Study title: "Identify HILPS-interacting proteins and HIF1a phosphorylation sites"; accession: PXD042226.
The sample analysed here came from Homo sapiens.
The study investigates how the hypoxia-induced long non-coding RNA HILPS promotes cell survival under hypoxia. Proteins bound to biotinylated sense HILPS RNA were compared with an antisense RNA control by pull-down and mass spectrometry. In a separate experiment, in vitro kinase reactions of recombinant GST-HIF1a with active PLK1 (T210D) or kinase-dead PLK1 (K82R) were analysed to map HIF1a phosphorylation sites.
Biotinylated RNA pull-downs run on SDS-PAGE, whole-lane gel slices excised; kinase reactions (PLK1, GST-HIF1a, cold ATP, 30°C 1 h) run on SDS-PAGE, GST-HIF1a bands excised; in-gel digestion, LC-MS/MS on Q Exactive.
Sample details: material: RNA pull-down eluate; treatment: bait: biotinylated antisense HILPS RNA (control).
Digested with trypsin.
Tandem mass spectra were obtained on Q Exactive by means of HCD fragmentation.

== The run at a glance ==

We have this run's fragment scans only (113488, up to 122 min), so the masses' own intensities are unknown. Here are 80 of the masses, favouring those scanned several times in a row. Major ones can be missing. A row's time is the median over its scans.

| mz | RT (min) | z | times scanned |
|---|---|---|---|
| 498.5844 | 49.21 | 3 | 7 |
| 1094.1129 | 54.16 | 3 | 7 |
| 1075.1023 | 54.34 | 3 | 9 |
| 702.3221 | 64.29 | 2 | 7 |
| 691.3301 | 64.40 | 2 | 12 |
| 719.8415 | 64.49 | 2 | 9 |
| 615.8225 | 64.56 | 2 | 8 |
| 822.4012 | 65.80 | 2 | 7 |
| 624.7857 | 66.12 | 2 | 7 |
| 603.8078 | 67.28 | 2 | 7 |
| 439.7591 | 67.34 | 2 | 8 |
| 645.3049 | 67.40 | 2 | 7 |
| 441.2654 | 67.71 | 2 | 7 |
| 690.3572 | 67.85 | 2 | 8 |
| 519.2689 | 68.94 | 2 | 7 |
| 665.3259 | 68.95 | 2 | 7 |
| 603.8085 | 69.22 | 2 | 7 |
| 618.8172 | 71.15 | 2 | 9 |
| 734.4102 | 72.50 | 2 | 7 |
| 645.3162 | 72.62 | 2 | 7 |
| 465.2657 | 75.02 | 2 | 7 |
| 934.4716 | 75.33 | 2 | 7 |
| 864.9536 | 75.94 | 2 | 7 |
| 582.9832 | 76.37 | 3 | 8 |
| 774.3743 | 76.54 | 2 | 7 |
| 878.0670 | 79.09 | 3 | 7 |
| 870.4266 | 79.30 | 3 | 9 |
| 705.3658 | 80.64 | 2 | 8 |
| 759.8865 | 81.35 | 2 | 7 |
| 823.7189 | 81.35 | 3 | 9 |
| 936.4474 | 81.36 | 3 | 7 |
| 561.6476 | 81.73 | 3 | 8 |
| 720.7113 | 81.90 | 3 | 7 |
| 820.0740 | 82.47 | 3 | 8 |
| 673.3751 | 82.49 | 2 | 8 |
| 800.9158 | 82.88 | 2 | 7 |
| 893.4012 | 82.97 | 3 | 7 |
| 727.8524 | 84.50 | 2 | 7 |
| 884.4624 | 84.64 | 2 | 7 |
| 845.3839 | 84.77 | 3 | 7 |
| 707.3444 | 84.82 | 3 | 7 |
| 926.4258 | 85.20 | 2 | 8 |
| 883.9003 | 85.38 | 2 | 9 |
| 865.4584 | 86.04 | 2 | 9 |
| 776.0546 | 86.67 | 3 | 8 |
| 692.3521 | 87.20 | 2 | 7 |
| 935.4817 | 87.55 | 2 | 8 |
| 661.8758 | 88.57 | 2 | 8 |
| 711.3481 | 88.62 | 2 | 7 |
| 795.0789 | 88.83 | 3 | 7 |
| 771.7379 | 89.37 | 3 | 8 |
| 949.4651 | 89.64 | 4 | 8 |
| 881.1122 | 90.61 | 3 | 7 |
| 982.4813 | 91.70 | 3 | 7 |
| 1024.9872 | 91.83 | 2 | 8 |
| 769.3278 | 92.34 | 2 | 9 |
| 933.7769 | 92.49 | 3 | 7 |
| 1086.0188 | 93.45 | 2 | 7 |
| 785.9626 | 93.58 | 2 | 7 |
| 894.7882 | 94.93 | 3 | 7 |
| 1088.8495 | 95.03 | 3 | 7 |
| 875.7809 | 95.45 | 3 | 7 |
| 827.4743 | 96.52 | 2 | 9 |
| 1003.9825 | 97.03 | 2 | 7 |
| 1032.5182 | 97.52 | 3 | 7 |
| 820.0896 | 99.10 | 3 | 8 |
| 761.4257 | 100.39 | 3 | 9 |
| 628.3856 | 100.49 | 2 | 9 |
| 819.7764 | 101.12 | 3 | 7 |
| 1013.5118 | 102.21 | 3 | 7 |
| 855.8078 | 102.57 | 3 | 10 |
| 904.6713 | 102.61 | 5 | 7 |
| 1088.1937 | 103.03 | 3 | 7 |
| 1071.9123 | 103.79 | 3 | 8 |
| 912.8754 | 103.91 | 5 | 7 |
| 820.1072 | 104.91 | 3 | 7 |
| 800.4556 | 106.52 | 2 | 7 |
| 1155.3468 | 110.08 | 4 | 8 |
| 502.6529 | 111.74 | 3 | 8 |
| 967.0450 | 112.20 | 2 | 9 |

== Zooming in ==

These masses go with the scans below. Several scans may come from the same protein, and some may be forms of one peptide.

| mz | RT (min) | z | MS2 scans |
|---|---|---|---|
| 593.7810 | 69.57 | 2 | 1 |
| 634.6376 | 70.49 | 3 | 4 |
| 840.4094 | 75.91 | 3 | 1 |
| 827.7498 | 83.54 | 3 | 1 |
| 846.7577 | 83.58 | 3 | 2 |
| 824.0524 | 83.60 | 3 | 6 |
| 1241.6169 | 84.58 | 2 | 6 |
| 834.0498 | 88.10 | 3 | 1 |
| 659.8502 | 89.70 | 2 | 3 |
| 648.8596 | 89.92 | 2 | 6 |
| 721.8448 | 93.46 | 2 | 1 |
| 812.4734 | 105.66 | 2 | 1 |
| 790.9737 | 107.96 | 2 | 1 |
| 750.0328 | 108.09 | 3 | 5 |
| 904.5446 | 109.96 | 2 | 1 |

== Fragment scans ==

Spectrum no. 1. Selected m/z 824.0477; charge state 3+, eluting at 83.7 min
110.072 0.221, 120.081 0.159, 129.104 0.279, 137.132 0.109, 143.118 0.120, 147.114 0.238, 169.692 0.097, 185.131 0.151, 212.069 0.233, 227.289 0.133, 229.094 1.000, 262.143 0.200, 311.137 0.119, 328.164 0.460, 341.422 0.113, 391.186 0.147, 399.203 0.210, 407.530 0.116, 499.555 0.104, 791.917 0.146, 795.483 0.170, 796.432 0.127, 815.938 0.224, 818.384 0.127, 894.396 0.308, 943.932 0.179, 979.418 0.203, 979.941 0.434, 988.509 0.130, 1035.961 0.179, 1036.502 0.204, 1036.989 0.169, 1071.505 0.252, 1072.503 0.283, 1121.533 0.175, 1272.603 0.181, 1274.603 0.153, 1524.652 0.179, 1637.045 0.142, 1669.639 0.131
Possible sequences:
1. NNVAIAVTYN[Deamidated]HDGSYSMQIEDK, 0.40
2. NNVAIAVTYNHDGSYSMQ[Deamidated]IEDK, 0.25
3. NNVAIAVTYNHDGSYSMQIEDK at M+1, 0.05
4. another sequence or form, 0.30
Protein: Methylcrotonoyl-CoA carboxylase subunit alpha, mitochondrial (MCCC1, Q96RQ3), if the peptide is right
Annotated peaks for the first candidate:
b2: 229.094
b3: 328.164
y17++: 979.941
y1-H2O: 129.104
y1: 147.114
b2-NH3: 212.069
Imm-H: 110.072
b4: 399.203
y2: 262.143
y13: 1524.652
y20++: 1121.533
internal AI: 185.131
y3: 391.186
precursor-NH3+++: 818.384
b3-NH3: 311.137

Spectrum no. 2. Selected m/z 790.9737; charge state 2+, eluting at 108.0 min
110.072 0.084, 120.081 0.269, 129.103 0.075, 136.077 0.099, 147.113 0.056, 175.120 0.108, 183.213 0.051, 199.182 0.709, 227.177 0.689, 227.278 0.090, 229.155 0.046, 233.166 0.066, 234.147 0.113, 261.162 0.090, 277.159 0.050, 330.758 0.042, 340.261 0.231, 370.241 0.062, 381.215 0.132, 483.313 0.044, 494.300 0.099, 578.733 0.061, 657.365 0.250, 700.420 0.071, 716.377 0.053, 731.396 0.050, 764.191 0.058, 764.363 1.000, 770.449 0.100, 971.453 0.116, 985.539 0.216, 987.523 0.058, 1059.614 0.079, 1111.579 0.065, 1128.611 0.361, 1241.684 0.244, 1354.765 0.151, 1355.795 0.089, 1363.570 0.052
Possible sequences:
1. LIILE[Methyl]NTIYLFSK, 0.90
Protein: Methylcrotonoyl-CoA carboxylase subunit alpha, mitochondrial (MCCC1, Q96RQ3)
Annotated peaks:
a2: 199.182
b2: 227.177
Imm-F: 120.081
y5: 657.365
y10: 1241.684
b3: 340.261
y8: 985.539
y11: 1354.765
y3: 381.215
y2: 234.147
y6: 770.449
y4: 494.300
Imm-Y: 136.077
internal LF: 261.162
y1-H2O: 129.103
internal LF-CO: 233.166
y9-NH3: 1111.579
y1: 147.113

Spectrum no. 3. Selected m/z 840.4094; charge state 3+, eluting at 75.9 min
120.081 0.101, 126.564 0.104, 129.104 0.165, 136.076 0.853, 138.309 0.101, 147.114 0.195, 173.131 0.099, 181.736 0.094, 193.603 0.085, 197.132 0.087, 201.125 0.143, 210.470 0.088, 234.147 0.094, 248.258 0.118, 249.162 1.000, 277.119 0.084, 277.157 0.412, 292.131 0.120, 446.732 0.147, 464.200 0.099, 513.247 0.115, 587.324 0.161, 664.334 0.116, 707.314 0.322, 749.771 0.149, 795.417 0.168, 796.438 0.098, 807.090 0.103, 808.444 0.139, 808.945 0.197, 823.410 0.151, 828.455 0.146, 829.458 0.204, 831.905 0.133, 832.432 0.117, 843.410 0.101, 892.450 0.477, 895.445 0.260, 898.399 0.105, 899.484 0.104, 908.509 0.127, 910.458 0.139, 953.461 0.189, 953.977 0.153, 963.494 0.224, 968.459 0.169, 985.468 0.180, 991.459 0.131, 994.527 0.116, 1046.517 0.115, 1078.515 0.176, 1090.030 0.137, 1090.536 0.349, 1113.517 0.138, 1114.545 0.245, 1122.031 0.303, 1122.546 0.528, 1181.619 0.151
Possible sequences:
1. YLSSVSSQETQGGPLAPM[Oxidation]TGTIEK, carrying a sodium ion in place of a proton (+21.982 Da) at an undetermined site, 0.40
2. another sequence or form, 0.60
Protein: Methylcrotonoyl-CoA carboxylase subunit alpha, mitochondrial (MCCC1, Q96RQ3), if the peptide is right
Annotated peaks:
a2: 249.162
Imm-Y: 136.076
y8: 892.450
b2: 277.157
y22-CH4SO++ M+1: 1090.536
y22++: 1122.031
y9: 963.494
y1: 147.114
y19++: 985.468
y21++: 1078.515
y1-H2O: 129.104
y11++: 587.324
y8++: 446.732
y8-CH4SO: 828.455
y22-NH3++: 1113.517
y22-CH4SO++: 1090.030
y21-CH4SO++: 1046.517
y9-CH4SO: 899.484

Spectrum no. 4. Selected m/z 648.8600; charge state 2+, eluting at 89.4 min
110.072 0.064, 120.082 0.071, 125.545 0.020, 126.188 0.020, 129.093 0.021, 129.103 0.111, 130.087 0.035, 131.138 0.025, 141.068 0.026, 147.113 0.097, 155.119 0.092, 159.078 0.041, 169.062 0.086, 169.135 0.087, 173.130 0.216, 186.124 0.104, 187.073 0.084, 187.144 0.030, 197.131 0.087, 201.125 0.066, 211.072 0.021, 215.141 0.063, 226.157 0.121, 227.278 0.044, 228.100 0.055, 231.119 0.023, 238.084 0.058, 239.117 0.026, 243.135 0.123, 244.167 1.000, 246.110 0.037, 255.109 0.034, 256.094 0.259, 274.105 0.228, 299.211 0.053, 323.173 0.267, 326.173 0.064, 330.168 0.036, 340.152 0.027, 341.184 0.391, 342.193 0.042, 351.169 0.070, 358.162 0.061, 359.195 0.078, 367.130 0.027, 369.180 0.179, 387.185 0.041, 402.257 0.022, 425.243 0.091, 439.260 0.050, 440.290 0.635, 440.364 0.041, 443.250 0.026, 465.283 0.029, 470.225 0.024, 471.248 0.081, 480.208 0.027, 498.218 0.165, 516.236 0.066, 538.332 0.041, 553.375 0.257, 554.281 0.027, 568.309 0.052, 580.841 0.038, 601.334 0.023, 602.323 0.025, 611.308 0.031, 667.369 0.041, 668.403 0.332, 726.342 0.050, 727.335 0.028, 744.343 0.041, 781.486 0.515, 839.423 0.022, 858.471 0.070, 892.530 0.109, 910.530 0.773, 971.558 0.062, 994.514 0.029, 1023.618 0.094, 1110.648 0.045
Possible sequences:
1. EGSIEIDIPVPK, 0.99
Protein: Methylcrotonoyl-CoA carboxylase subunit alpha, mitochondrial (MCCC1, Q96RQ3)
Annotated peaks:
y2: 244.167
y8: 910.530
y4: 440.290
y7: 781.486
y6: 668.403
b3-H2O: 256.094
y5: 553.375
b3: 274.105
internal SI-CO: 173.130
b4-H2O: 369.180
b5-H2O: 498.218
internal IE: 243.135
y2-H2O: 226.157
y1-H2O: 129.103
y8-H2O: 892.530
y1: 147.113
y9: 1023.618
internal DIPV: 425.243
internal PV-CO: 169.135
internal PV: 197.131
b2-H2O: 169.062
b2: 187.073
internal IEID: 471.248
a4: 359.195
internal SI: 201.125
b5: 516.236
internal DIP: 326.173
internal IE-CO: 215.141
internal EID: 358.162
internal IDIP: 439.260
b7-H2O: 726.342
y10: 1110.648
b4: 387.185
a2: 159.078
b7: 744.343
a3: 246.110
internal SIE: 330.168
y1-NH3: 130.087
b6-H2O: 611.308
internal EID-H2O: 340.152
internal SIEI: 443.250
b8-H2O: 839.423

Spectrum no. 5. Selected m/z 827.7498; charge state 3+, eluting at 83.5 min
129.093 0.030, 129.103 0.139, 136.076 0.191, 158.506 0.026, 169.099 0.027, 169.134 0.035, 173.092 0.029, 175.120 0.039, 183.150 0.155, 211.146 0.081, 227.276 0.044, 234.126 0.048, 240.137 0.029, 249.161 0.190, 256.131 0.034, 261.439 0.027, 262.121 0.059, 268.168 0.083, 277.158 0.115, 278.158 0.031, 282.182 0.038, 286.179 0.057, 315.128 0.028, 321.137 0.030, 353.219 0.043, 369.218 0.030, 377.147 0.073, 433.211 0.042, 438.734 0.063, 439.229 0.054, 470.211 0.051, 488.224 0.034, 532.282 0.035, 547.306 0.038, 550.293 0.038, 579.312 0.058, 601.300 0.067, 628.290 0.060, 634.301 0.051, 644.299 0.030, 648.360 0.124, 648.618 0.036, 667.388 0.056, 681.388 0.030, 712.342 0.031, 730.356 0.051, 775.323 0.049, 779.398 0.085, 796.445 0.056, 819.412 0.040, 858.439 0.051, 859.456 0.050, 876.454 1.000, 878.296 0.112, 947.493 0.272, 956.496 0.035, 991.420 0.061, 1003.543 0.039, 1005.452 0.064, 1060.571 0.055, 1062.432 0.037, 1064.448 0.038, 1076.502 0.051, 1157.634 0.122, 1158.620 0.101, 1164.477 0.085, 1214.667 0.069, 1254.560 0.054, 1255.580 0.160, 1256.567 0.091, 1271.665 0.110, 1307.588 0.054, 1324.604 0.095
Possible sequences:
1. YLSSVSSQETQGGPLAPMTGTIEK, 0.90
Protein: Methylcrotonoyl-CoA carboxylase subunit alpha, mitochondrial (MCCC1, Q96RQ3)
Annotated peaks:
y8: 876.454
y9: 947.493
Imm-Y: 136.076
a2: 249.161
internal PL-CO: 183.150
y1-H2O: 129.103
y6: 648.360
y11: 1157.634
b2: 277.158
y13: 1271.665
b13: 1324.604
y7: 779.398
internal GPL: 268.168
internal PL: 211.146
y12: 1214.667
internal PMTGTI: 601.300
y8++: 438.734
y11++: 579.312
y10: 1060.571
b13-NH3: 1307.588
y8-H2O: 858.439
b4-H2O: 433.211
b5: 550.293
y5: 547.306
internal PLA: 282.182
b5-H2O: 532.282
internal PMTGT: 488.224
internal AP: 169.099

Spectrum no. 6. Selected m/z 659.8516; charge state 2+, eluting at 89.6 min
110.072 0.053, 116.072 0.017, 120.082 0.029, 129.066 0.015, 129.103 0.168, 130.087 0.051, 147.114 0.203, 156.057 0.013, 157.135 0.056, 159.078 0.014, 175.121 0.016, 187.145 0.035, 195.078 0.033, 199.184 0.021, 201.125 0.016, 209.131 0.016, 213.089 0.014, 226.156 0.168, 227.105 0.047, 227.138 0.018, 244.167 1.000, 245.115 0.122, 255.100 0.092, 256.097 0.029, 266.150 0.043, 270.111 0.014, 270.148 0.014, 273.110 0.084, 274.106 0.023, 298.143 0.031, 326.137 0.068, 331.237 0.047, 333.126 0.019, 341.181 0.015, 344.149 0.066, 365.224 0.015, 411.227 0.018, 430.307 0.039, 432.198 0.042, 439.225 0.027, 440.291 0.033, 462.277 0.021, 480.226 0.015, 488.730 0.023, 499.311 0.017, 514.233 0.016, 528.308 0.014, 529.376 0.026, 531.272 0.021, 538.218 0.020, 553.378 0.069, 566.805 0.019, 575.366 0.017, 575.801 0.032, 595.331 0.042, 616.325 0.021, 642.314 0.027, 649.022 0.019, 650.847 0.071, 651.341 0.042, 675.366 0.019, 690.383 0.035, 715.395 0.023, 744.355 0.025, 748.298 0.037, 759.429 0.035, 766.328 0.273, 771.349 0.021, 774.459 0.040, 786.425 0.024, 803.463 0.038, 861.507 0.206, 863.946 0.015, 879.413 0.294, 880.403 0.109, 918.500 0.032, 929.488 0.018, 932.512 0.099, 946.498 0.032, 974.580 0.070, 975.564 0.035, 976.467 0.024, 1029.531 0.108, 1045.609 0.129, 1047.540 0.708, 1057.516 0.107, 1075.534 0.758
Against scan 4, the neutral mass is about 21.98 Da heavier. The peaks in common include scan 4's b3, y1, y2, y4 and y5. Moved by the same mass: scan 4's b7 to 766.328, y6 to 690.383, y7 to 803.463, y8 to 932.512.
Possible sequences:
1. EGSIEIDIPVPK + a sodium ion in place of a proton (+21.982 Da) (site open), 0.90
Protein: Methylcrotonoyl-CoA carboxylase subunit alpha, mitochondrial (MCCC1, Q96RQ3)
Annotated peaks:
y2: 244.167
b10: 1075.534
a10: 1047.540
b8: 879.413
b7: 766.328
y1: 147.114
y1-H2O: 129.103
y2-H2O: 226.156
b10-H2O: 1057.516
y8: 932.512
precursor-H2O++: 650.847
y5: 553.378
y1-NH3: 130.087
y11++: 595.331
precursor-NH3++: 651.341
y7: 803.463
y6: 690.383
y4: 440.291
b3-H2O: 256.097
b9: 976.467
b3: 274.106
y2-NH3: 227.138
internal SI: 201.125
a2: 159.078

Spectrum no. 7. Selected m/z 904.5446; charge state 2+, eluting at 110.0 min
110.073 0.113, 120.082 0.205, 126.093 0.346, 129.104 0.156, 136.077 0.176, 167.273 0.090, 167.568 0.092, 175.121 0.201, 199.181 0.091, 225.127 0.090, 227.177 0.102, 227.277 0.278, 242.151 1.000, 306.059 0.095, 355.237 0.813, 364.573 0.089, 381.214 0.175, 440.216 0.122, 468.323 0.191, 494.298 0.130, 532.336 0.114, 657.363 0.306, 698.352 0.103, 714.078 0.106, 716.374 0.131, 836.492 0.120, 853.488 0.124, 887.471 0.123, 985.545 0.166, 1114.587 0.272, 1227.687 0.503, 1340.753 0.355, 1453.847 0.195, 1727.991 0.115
Against scan 2, the neutral mass is about 227.14 Da heavier. The peaks in common include scan 2's y3, y4, y5 and y8.
Possible sequences:
1. AK[Acetyl]LIILENTIYLFSK, 0.65
2. [Acetyl]-AKLIILENTIYLFSK, 0.20
Protein: Methylcrotonoyl-CoA carboxylase subunit alpha, mitochondrial (MCCC1, Q96RQ3)
Annotated peaks for the first candidate:
b2: 242.151
b3: 355.237
y10: 1227.687
y11: 1340.753
Imm-K(ac)-NH3: 126.093
y5: 657.363
y9: 1114.587
Imm-F: 120.082
y12: 1453.847
b4: 468.323
Imm-Y: 136.077
y3: 381.214
y8: 985.545
y1-H2O: 129.104
y4: 494.298
y7-H2O: 853.488
internal LI: 227.177
internal LI-CO: 199.181
b2-NH3: 225.127

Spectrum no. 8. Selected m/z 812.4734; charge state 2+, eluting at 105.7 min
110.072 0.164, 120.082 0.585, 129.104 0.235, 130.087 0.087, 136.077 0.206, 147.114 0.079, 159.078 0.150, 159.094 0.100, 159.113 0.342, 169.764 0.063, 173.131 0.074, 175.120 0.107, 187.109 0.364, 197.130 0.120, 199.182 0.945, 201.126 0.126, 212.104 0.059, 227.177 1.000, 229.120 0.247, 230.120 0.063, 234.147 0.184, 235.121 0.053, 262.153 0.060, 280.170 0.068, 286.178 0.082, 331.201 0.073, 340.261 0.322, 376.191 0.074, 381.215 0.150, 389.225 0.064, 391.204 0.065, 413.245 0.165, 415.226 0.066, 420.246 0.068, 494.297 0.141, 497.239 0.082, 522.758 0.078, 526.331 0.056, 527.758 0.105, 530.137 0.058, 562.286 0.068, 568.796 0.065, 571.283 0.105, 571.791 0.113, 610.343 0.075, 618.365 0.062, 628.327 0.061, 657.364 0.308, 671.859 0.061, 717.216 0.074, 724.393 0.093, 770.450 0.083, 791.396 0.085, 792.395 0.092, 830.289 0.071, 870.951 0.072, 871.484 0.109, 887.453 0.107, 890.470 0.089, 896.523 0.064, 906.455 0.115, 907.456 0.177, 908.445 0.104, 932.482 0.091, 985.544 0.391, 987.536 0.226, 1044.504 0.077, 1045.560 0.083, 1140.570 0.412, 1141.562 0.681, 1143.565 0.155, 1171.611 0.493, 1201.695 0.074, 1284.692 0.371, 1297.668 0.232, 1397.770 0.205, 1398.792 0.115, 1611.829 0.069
Against scan 2, the neutral mass is about 43.00 Da heavier. Recurring here: scan 2's b3, y1, y2, y3, y4, y5, y6 and y8. Shifted by that mass: scan 2's y10 to 1284.692, y11 to 1397.770.
Possible sequences:
1. LIILE[Carbamidomethyl]NTIYLFSK, 0.90
Protein: Methylcrotonoyl-CoA carboxylase subunit alpha, mitochondrial (MCCC1, Q96RQ3)
Annotated peaks:
b2: 227.177
a2: 199.182
Imm-F: 120.082
y9: 1171.611
y8: 985.544
y10: 1284.692
b3: 340.261
y5: 657.364
y1-H2O: 129.104
Imm-Y: 136.077
y11: 1397.770
y2: 234.147
internal ILE[Carbamidomethyl]: 413.245
y3: 381.215
y4: 494.297
y7: 871.484
y1-NH3: 130.087
y6: 770.450
y1: 147.114
internal IILE[Carbamidomethyl]: 526.331

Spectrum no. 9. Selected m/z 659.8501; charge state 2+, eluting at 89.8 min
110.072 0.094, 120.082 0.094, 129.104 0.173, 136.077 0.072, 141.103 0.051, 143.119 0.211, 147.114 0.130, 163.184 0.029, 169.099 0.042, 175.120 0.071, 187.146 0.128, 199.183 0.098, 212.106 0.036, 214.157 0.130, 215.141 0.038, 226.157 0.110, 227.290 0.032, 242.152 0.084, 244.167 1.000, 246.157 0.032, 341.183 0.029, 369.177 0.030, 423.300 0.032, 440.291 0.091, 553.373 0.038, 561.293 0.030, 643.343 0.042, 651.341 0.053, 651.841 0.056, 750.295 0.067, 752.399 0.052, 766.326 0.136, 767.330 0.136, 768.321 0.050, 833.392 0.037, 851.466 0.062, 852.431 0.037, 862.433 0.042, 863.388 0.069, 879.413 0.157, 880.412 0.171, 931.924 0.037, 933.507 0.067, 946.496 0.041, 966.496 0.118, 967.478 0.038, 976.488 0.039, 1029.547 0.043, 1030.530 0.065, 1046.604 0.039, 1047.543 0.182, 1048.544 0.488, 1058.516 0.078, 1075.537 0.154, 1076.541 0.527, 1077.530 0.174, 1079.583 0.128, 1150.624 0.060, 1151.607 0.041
Possible sequences: unknown

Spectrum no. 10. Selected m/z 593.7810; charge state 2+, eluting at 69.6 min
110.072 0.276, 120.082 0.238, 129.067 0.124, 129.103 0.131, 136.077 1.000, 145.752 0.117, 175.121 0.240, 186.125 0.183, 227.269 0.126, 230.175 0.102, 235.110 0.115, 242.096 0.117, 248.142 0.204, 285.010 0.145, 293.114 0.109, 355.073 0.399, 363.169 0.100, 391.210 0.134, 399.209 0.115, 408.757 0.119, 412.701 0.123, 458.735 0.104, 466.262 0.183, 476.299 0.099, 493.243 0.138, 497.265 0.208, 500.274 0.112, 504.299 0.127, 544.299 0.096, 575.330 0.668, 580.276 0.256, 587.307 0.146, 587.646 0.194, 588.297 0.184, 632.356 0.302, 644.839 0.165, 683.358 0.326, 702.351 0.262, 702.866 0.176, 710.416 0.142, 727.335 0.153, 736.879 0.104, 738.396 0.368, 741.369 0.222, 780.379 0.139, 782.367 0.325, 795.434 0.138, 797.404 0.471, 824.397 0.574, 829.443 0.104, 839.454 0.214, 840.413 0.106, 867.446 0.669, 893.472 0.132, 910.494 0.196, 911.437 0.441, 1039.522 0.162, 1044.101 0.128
Possible sequences:
1. QFSPFSSSSGR, 0.99
Protein: Methylcrotonoyl-CoA carboxylase subunit alpha, mitochondrial (MCCC1, Q96RQ3)
Annotated peaks:
y8: 824.397
y9: 911.437
y6: 580.276
y1: 175.121
Imm-F: 120.082
a2: 248.142
y7: 727.335
y5: 493.243
y8++: 412.701
b3: 363.169

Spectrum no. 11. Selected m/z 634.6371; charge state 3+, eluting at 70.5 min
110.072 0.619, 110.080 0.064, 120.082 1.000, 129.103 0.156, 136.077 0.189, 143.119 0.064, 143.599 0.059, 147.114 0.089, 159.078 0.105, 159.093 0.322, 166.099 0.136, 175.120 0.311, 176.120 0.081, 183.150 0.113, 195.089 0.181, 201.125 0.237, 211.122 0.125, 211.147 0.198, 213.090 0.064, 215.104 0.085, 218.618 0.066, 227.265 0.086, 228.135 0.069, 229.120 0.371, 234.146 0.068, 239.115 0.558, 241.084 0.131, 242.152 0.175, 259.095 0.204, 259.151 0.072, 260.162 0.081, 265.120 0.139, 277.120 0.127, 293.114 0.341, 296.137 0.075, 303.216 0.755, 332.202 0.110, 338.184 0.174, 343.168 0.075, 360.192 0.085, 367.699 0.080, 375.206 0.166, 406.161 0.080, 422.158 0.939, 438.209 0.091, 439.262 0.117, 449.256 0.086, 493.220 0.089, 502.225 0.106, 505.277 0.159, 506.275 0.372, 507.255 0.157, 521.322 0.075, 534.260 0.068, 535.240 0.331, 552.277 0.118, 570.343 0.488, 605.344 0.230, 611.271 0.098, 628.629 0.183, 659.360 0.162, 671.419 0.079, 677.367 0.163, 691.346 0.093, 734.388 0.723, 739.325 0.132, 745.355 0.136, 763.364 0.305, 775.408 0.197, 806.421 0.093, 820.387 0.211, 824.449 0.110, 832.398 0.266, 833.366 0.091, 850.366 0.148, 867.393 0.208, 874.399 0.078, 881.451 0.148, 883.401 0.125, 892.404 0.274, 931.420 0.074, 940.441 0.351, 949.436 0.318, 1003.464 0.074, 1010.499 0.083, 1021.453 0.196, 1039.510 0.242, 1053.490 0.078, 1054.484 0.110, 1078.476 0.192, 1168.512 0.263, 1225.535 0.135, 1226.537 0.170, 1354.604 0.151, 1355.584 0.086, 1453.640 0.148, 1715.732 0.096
Possible sequences:
1. H[Carbamidomethyl]TPLVEFEEEESDKR, 0.35
2. [Carbamidomethyl]-HTPLVEFEEEESDKR, 0.20
3. HTPLVEFE[Carbamidomethyl]EEESDKR, 0.05
4. another sequence or form, 0.40
Protein: Methylcrotonoyl-CoA carboxylase subunit alpha, mitochondrial (MCCC1, Q96RQ3), if the peptide is right
Annotated peaks for the first candidate:
Imm-F: 120.082
y2: 303.216
b6: 734.388
Imm-H: 110.072
b4: 506.275
y1: 175.120
y6: 763.364
y7: 892.404
y9: 1168.512
b5: 605.344
y8: 1021.453
precursor-H2O+++: 628.629
y4: 505.277
b7: 881.451
y6-H2O: 745.355
y8-H2O++: 502.225
b8: 1010.499
b6++: 367.699
internal EFE: 406.161
y7-H2O: 874.399
b2: 296.137
y2-NH3++: 143.599

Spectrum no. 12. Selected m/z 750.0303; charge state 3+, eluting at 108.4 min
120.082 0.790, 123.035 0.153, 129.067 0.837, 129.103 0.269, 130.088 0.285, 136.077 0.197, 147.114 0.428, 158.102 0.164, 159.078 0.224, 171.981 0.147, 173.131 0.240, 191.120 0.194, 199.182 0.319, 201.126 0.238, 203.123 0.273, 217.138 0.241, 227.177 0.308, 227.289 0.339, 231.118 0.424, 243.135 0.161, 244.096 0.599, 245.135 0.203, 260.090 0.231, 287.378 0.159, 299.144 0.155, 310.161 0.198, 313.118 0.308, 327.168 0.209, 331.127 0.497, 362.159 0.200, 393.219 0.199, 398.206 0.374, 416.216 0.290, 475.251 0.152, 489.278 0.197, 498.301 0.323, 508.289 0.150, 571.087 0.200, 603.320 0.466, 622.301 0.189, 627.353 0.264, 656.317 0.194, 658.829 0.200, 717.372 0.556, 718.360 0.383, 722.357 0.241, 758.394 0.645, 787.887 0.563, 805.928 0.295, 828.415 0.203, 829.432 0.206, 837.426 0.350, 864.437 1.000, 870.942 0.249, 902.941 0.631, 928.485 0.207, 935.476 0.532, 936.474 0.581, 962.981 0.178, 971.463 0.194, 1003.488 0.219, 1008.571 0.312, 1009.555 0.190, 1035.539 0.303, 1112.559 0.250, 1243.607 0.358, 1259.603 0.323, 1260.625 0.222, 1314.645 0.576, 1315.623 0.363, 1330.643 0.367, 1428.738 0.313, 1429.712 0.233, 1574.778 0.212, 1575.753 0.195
Possible sequences:
1. AGDSLMVM[Oxidation]IAMK[Biotin]MEHTIK, 0.70
2. AGDSLMVMIAM[Oxidation]K[Biotin]MEHTIK, 0.20
Protein: Methylcrotonoyl-CoA carboxylase subunit alpha, mitochondrial (MCCC1, Q96RQ3)
Annotated peaks for the first candidate:
b2: 129.067
y6: 758.394
y13++: 902.941
b3: 244.096
y9: 1314.645
y11++: 787.887
b4: 331.127
y1: 147.114
y8: 1243.607
y12++: 837.426
y4: 498.301
b4-H2O: 313.118
y1-NH3: 130.088
y1-H2O: 129.103
y5: 627.353
y7: 1112.559
y13-CH4SO++: 870.942
internal GDS: 260.090
y11: 1574.778
y12-H2O++: 828.415
b7-H2O: 656.317
y8++: 622.301

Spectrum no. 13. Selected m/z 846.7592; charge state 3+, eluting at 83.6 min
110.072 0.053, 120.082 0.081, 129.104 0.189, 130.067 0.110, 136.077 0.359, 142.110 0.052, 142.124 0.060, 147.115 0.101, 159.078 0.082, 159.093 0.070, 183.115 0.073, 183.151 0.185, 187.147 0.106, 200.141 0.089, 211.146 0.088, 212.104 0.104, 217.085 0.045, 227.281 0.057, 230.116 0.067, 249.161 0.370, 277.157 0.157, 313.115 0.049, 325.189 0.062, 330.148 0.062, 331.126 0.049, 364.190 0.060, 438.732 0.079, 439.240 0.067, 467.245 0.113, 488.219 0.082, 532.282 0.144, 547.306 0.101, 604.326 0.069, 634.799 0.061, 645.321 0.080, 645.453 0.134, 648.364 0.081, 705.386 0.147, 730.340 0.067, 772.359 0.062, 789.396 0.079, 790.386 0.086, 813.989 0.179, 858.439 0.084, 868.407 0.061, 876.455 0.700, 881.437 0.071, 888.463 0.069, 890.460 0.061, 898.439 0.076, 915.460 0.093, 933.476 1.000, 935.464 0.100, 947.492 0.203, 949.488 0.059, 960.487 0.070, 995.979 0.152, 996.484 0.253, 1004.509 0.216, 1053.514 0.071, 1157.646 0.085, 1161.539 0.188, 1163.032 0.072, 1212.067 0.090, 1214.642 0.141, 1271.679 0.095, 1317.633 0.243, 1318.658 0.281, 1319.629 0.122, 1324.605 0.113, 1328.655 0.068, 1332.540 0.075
Possible sequences:
1. YLSSVSSQE[Carbamidomethyl]TQGGPLAPMTGTIEK, 0.20
2. YLSSVSSQETQGGPLAPMTGTIE[Carbamidomethyl]K, 0.15
3. another sequence or form, 0.65
Protein: Methylcrotonoyl-CoA carboxylase subunit alpha, mitochondrial (MCCC1, Q96RQ3), if the peptide is right
Annotated peaks for the first candidate:
y8: 876.455
a2: 249.161
Imm-Y: 136.077
y9: 947.492
y1-H2O: 129.104
b2: 277.157
b5-H2O: 532.282
y12: 1214.642
b12: 1324.605
y2-NH3++: 130.067
internal GGP: 212.104
y1: 147.115
y5: 547.306
y13: 1271.679
y11: 1157.646
y8-H2O: 858.439
internal PMTGT: 488.219
y6: 648.364
y8++: 438.732
internal GGPL: 325.189
b3: 364.190

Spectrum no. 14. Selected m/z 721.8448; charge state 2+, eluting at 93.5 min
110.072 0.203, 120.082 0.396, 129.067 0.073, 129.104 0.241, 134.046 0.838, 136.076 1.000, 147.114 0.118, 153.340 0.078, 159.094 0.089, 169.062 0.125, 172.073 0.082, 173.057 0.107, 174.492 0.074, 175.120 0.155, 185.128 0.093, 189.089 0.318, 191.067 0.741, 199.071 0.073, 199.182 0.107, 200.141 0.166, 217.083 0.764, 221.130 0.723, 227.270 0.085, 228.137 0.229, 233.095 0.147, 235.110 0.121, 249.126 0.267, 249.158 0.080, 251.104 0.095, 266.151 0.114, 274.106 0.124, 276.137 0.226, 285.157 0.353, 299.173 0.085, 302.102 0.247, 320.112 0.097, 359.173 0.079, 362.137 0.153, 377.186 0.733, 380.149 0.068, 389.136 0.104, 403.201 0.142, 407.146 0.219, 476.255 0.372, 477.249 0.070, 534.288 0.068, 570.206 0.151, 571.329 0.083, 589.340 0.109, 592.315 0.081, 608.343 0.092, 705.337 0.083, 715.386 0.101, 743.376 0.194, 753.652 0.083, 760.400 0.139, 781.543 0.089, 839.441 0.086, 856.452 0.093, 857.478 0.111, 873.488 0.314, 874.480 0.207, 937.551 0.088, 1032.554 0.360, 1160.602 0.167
Possible sequences:
1. TFQVLGNLYSEGD, 0.99
Protein: Methylcrotonoyl-CoA carboxylase subunit alpha, mitochondrial (MCCC1, Q96RQ3)
Annotated peaks:
Imm-Y: 136.076
y1: 134.046
internal SE: 217.083
y2: 191.067
b3: 377.186
a2: 221.130
Imm-F: 120.082
b4: 476.255
internal LGN: 285.157
internal SE-CO: 189.089
b8: 873.488
b2: 249.126
y3-H2O: 302.102
internal QV: 228.137
internal FQ: 276.137
y4: 407.146
b7-NH3: 743.376
internal QV-CO: 200.141
internal YSE-H2O: 362.137
y5: 570.206
internal YS-H2O: 233.095
b7: 760.400
internal SEG: 274.106
b5: 589.340
y2-H2O: 173.057
y4-H2O: 389.136
y3: 320.112
internal YS: 251.104
b8-NH3: 856.452
b5-H2O: 571.329
internal GN: 172.073
b3-H2O: 359.173
internal SE-H2O: 199.071
internal YSE: 380.149

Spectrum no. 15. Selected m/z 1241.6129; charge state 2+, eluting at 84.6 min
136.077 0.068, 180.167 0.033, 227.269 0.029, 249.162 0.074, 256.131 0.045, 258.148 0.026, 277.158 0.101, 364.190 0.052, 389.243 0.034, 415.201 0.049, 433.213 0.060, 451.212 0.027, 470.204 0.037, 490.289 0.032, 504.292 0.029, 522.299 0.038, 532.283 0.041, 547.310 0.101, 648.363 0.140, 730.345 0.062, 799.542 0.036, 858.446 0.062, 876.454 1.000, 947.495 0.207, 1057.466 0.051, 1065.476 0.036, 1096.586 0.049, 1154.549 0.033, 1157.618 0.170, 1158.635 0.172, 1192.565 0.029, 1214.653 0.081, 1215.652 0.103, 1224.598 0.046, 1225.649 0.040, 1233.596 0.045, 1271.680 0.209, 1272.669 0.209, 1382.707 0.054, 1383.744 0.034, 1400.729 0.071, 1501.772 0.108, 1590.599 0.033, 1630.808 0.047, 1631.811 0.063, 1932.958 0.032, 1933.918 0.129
Compared with scan 5, this peptide measures about 0.98 Da heavier. Recurring here: that scan's b2, y5, y6, y8, y9, y11, y12 and y13.
Possible sequences:
1. YLSSVSSQETQ[Deamidated]GGPLAPMTGTIEK, 0.90
Protein: Methylcrotonoyl-CoA carboxylase subunit alpha, mitochondrial (MCCC1, Q96RQ3)
Annotated peaks:
y8: 876.454
y13: 1271.680
y9: 947.495
y11: 1157.618
y6: 648.363
y15: 1501.772
y12 M+1: 1215.652
b2: 277.158
y5: 547.310
y12: 1214.653
a2: 249.162
y14: 1400.729
Imm-Y: 136.077
y16 M+1: 1631.811
y8-H2O: 858.446
b4-H2O: 433.213
y14-H2O: 1382.707
b3: 364.190
y16: 1630.808
b5-H2O: 532.283
b10-NH3: 1065.476
y3: 389.243
y4: 490.289
y19: 1932.958
y2-H2O: 258.148

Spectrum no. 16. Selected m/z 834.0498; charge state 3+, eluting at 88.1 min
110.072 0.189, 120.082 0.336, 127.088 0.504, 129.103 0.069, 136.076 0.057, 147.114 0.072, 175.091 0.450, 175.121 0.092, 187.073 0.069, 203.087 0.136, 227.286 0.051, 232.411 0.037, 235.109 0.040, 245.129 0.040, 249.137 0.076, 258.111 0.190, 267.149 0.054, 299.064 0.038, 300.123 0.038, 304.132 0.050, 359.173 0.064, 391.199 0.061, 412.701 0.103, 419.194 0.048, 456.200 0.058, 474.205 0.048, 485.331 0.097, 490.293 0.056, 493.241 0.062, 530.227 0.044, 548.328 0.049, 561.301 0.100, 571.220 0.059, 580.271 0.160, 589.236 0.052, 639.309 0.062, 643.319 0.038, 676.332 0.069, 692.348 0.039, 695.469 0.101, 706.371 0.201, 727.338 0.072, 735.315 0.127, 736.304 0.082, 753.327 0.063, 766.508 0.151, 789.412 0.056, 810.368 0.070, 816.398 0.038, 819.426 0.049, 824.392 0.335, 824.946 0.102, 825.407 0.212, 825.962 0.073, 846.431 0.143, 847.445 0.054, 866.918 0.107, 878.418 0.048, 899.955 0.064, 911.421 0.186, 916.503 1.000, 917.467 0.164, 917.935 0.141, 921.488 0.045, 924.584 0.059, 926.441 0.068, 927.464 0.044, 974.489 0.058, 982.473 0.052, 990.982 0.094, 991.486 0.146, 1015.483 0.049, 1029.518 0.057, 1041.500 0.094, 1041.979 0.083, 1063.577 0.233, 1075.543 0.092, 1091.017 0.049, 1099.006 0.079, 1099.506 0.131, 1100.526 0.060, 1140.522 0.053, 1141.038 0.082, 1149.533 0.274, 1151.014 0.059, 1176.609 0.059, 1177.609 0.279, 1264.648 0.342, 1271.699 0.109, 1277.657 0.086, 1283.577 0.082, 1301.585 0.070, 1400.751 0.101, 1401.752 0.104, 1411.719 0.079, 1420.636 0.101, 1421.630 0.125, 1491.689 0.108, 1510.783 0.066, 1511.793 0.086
Possible sequences: unknown

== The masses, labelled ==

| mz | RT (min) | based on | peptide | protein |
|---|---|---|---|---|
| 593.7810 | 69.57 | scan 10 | QFSPFSSSSGR | MCCC1 |
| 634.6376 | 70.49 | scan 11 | H[Carbamidomethyl]TPLVEFEEEESDKR (only a guess) | MCCC1, if the peptide is right |
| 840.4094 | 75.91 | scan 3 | YLSSVSSQETQGGPLAPM[Oxidation]TGTIEK with a sodium ion in place of a proton (+21.982 Da); the site is not settled (only a guess) | MCCC1, if the peptide is right |
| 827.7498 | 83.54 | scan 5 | YLSSVSSQETQGGPLAPMTGTIEK | MCCC1 |
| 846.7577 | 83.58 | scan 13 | YLSSVSSQE[Carbamidomethyl]TQGGPLAPMTGTIEK (only a guess) | MCCC1, if the peptide is right |
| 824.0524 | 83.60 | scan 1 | NNVAIAVTYN[Deamidated]HDGSYSMQIEDK (only a guess) | MCCC1, if the peptide is right |
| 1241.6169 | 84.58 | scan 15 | YLSSVSSQETQ[Deamidated]GGPLAPMTGTIEK | MCCC1 |
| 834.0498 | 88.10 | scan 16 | unassigned | - |
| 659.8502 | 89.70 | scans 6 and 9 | EGSIEIDIPVPK with a sodium ion in place of a proton (+21.982 Da); the site is not settled | MCCC1 |
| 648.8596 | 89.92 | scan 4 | EGSIEIDIPVPK | MCCC1 |
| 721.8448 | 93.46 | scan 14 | TFQVLGNLYSEGD | MCCC1 |
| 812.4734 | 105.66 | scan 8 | LIILE[Carbamidomethyl]NTIYLFSK | MCCC1 |
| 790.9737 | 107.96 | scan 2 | LIILE[Methyl]NTIYLFSK | MCCC1 |
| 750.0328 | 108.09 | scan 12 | AGDSLMVM[Oxidation]IAMK[Biotin]MEHTIK (site uncertain) | MCCC1 |
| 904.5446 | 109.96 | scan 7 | AK[Acetyl]LIILENTIYLFSK (site uncertain) | MCCC1 |

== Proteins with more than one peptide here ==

- Scans 2, 4, 5, 6, 7, 8, 10, 12, 14 and 15: 7 peptides of Methylcrotonoyl-CoA carboxylase subunit alpha, mitochondrial (MCCC1, Q96RQ3). These scans cover residues 533-543, 582-594, 609-659 and 670-687 of its 725 residues. Scans 1, 3, 11 and 13 may belong here too.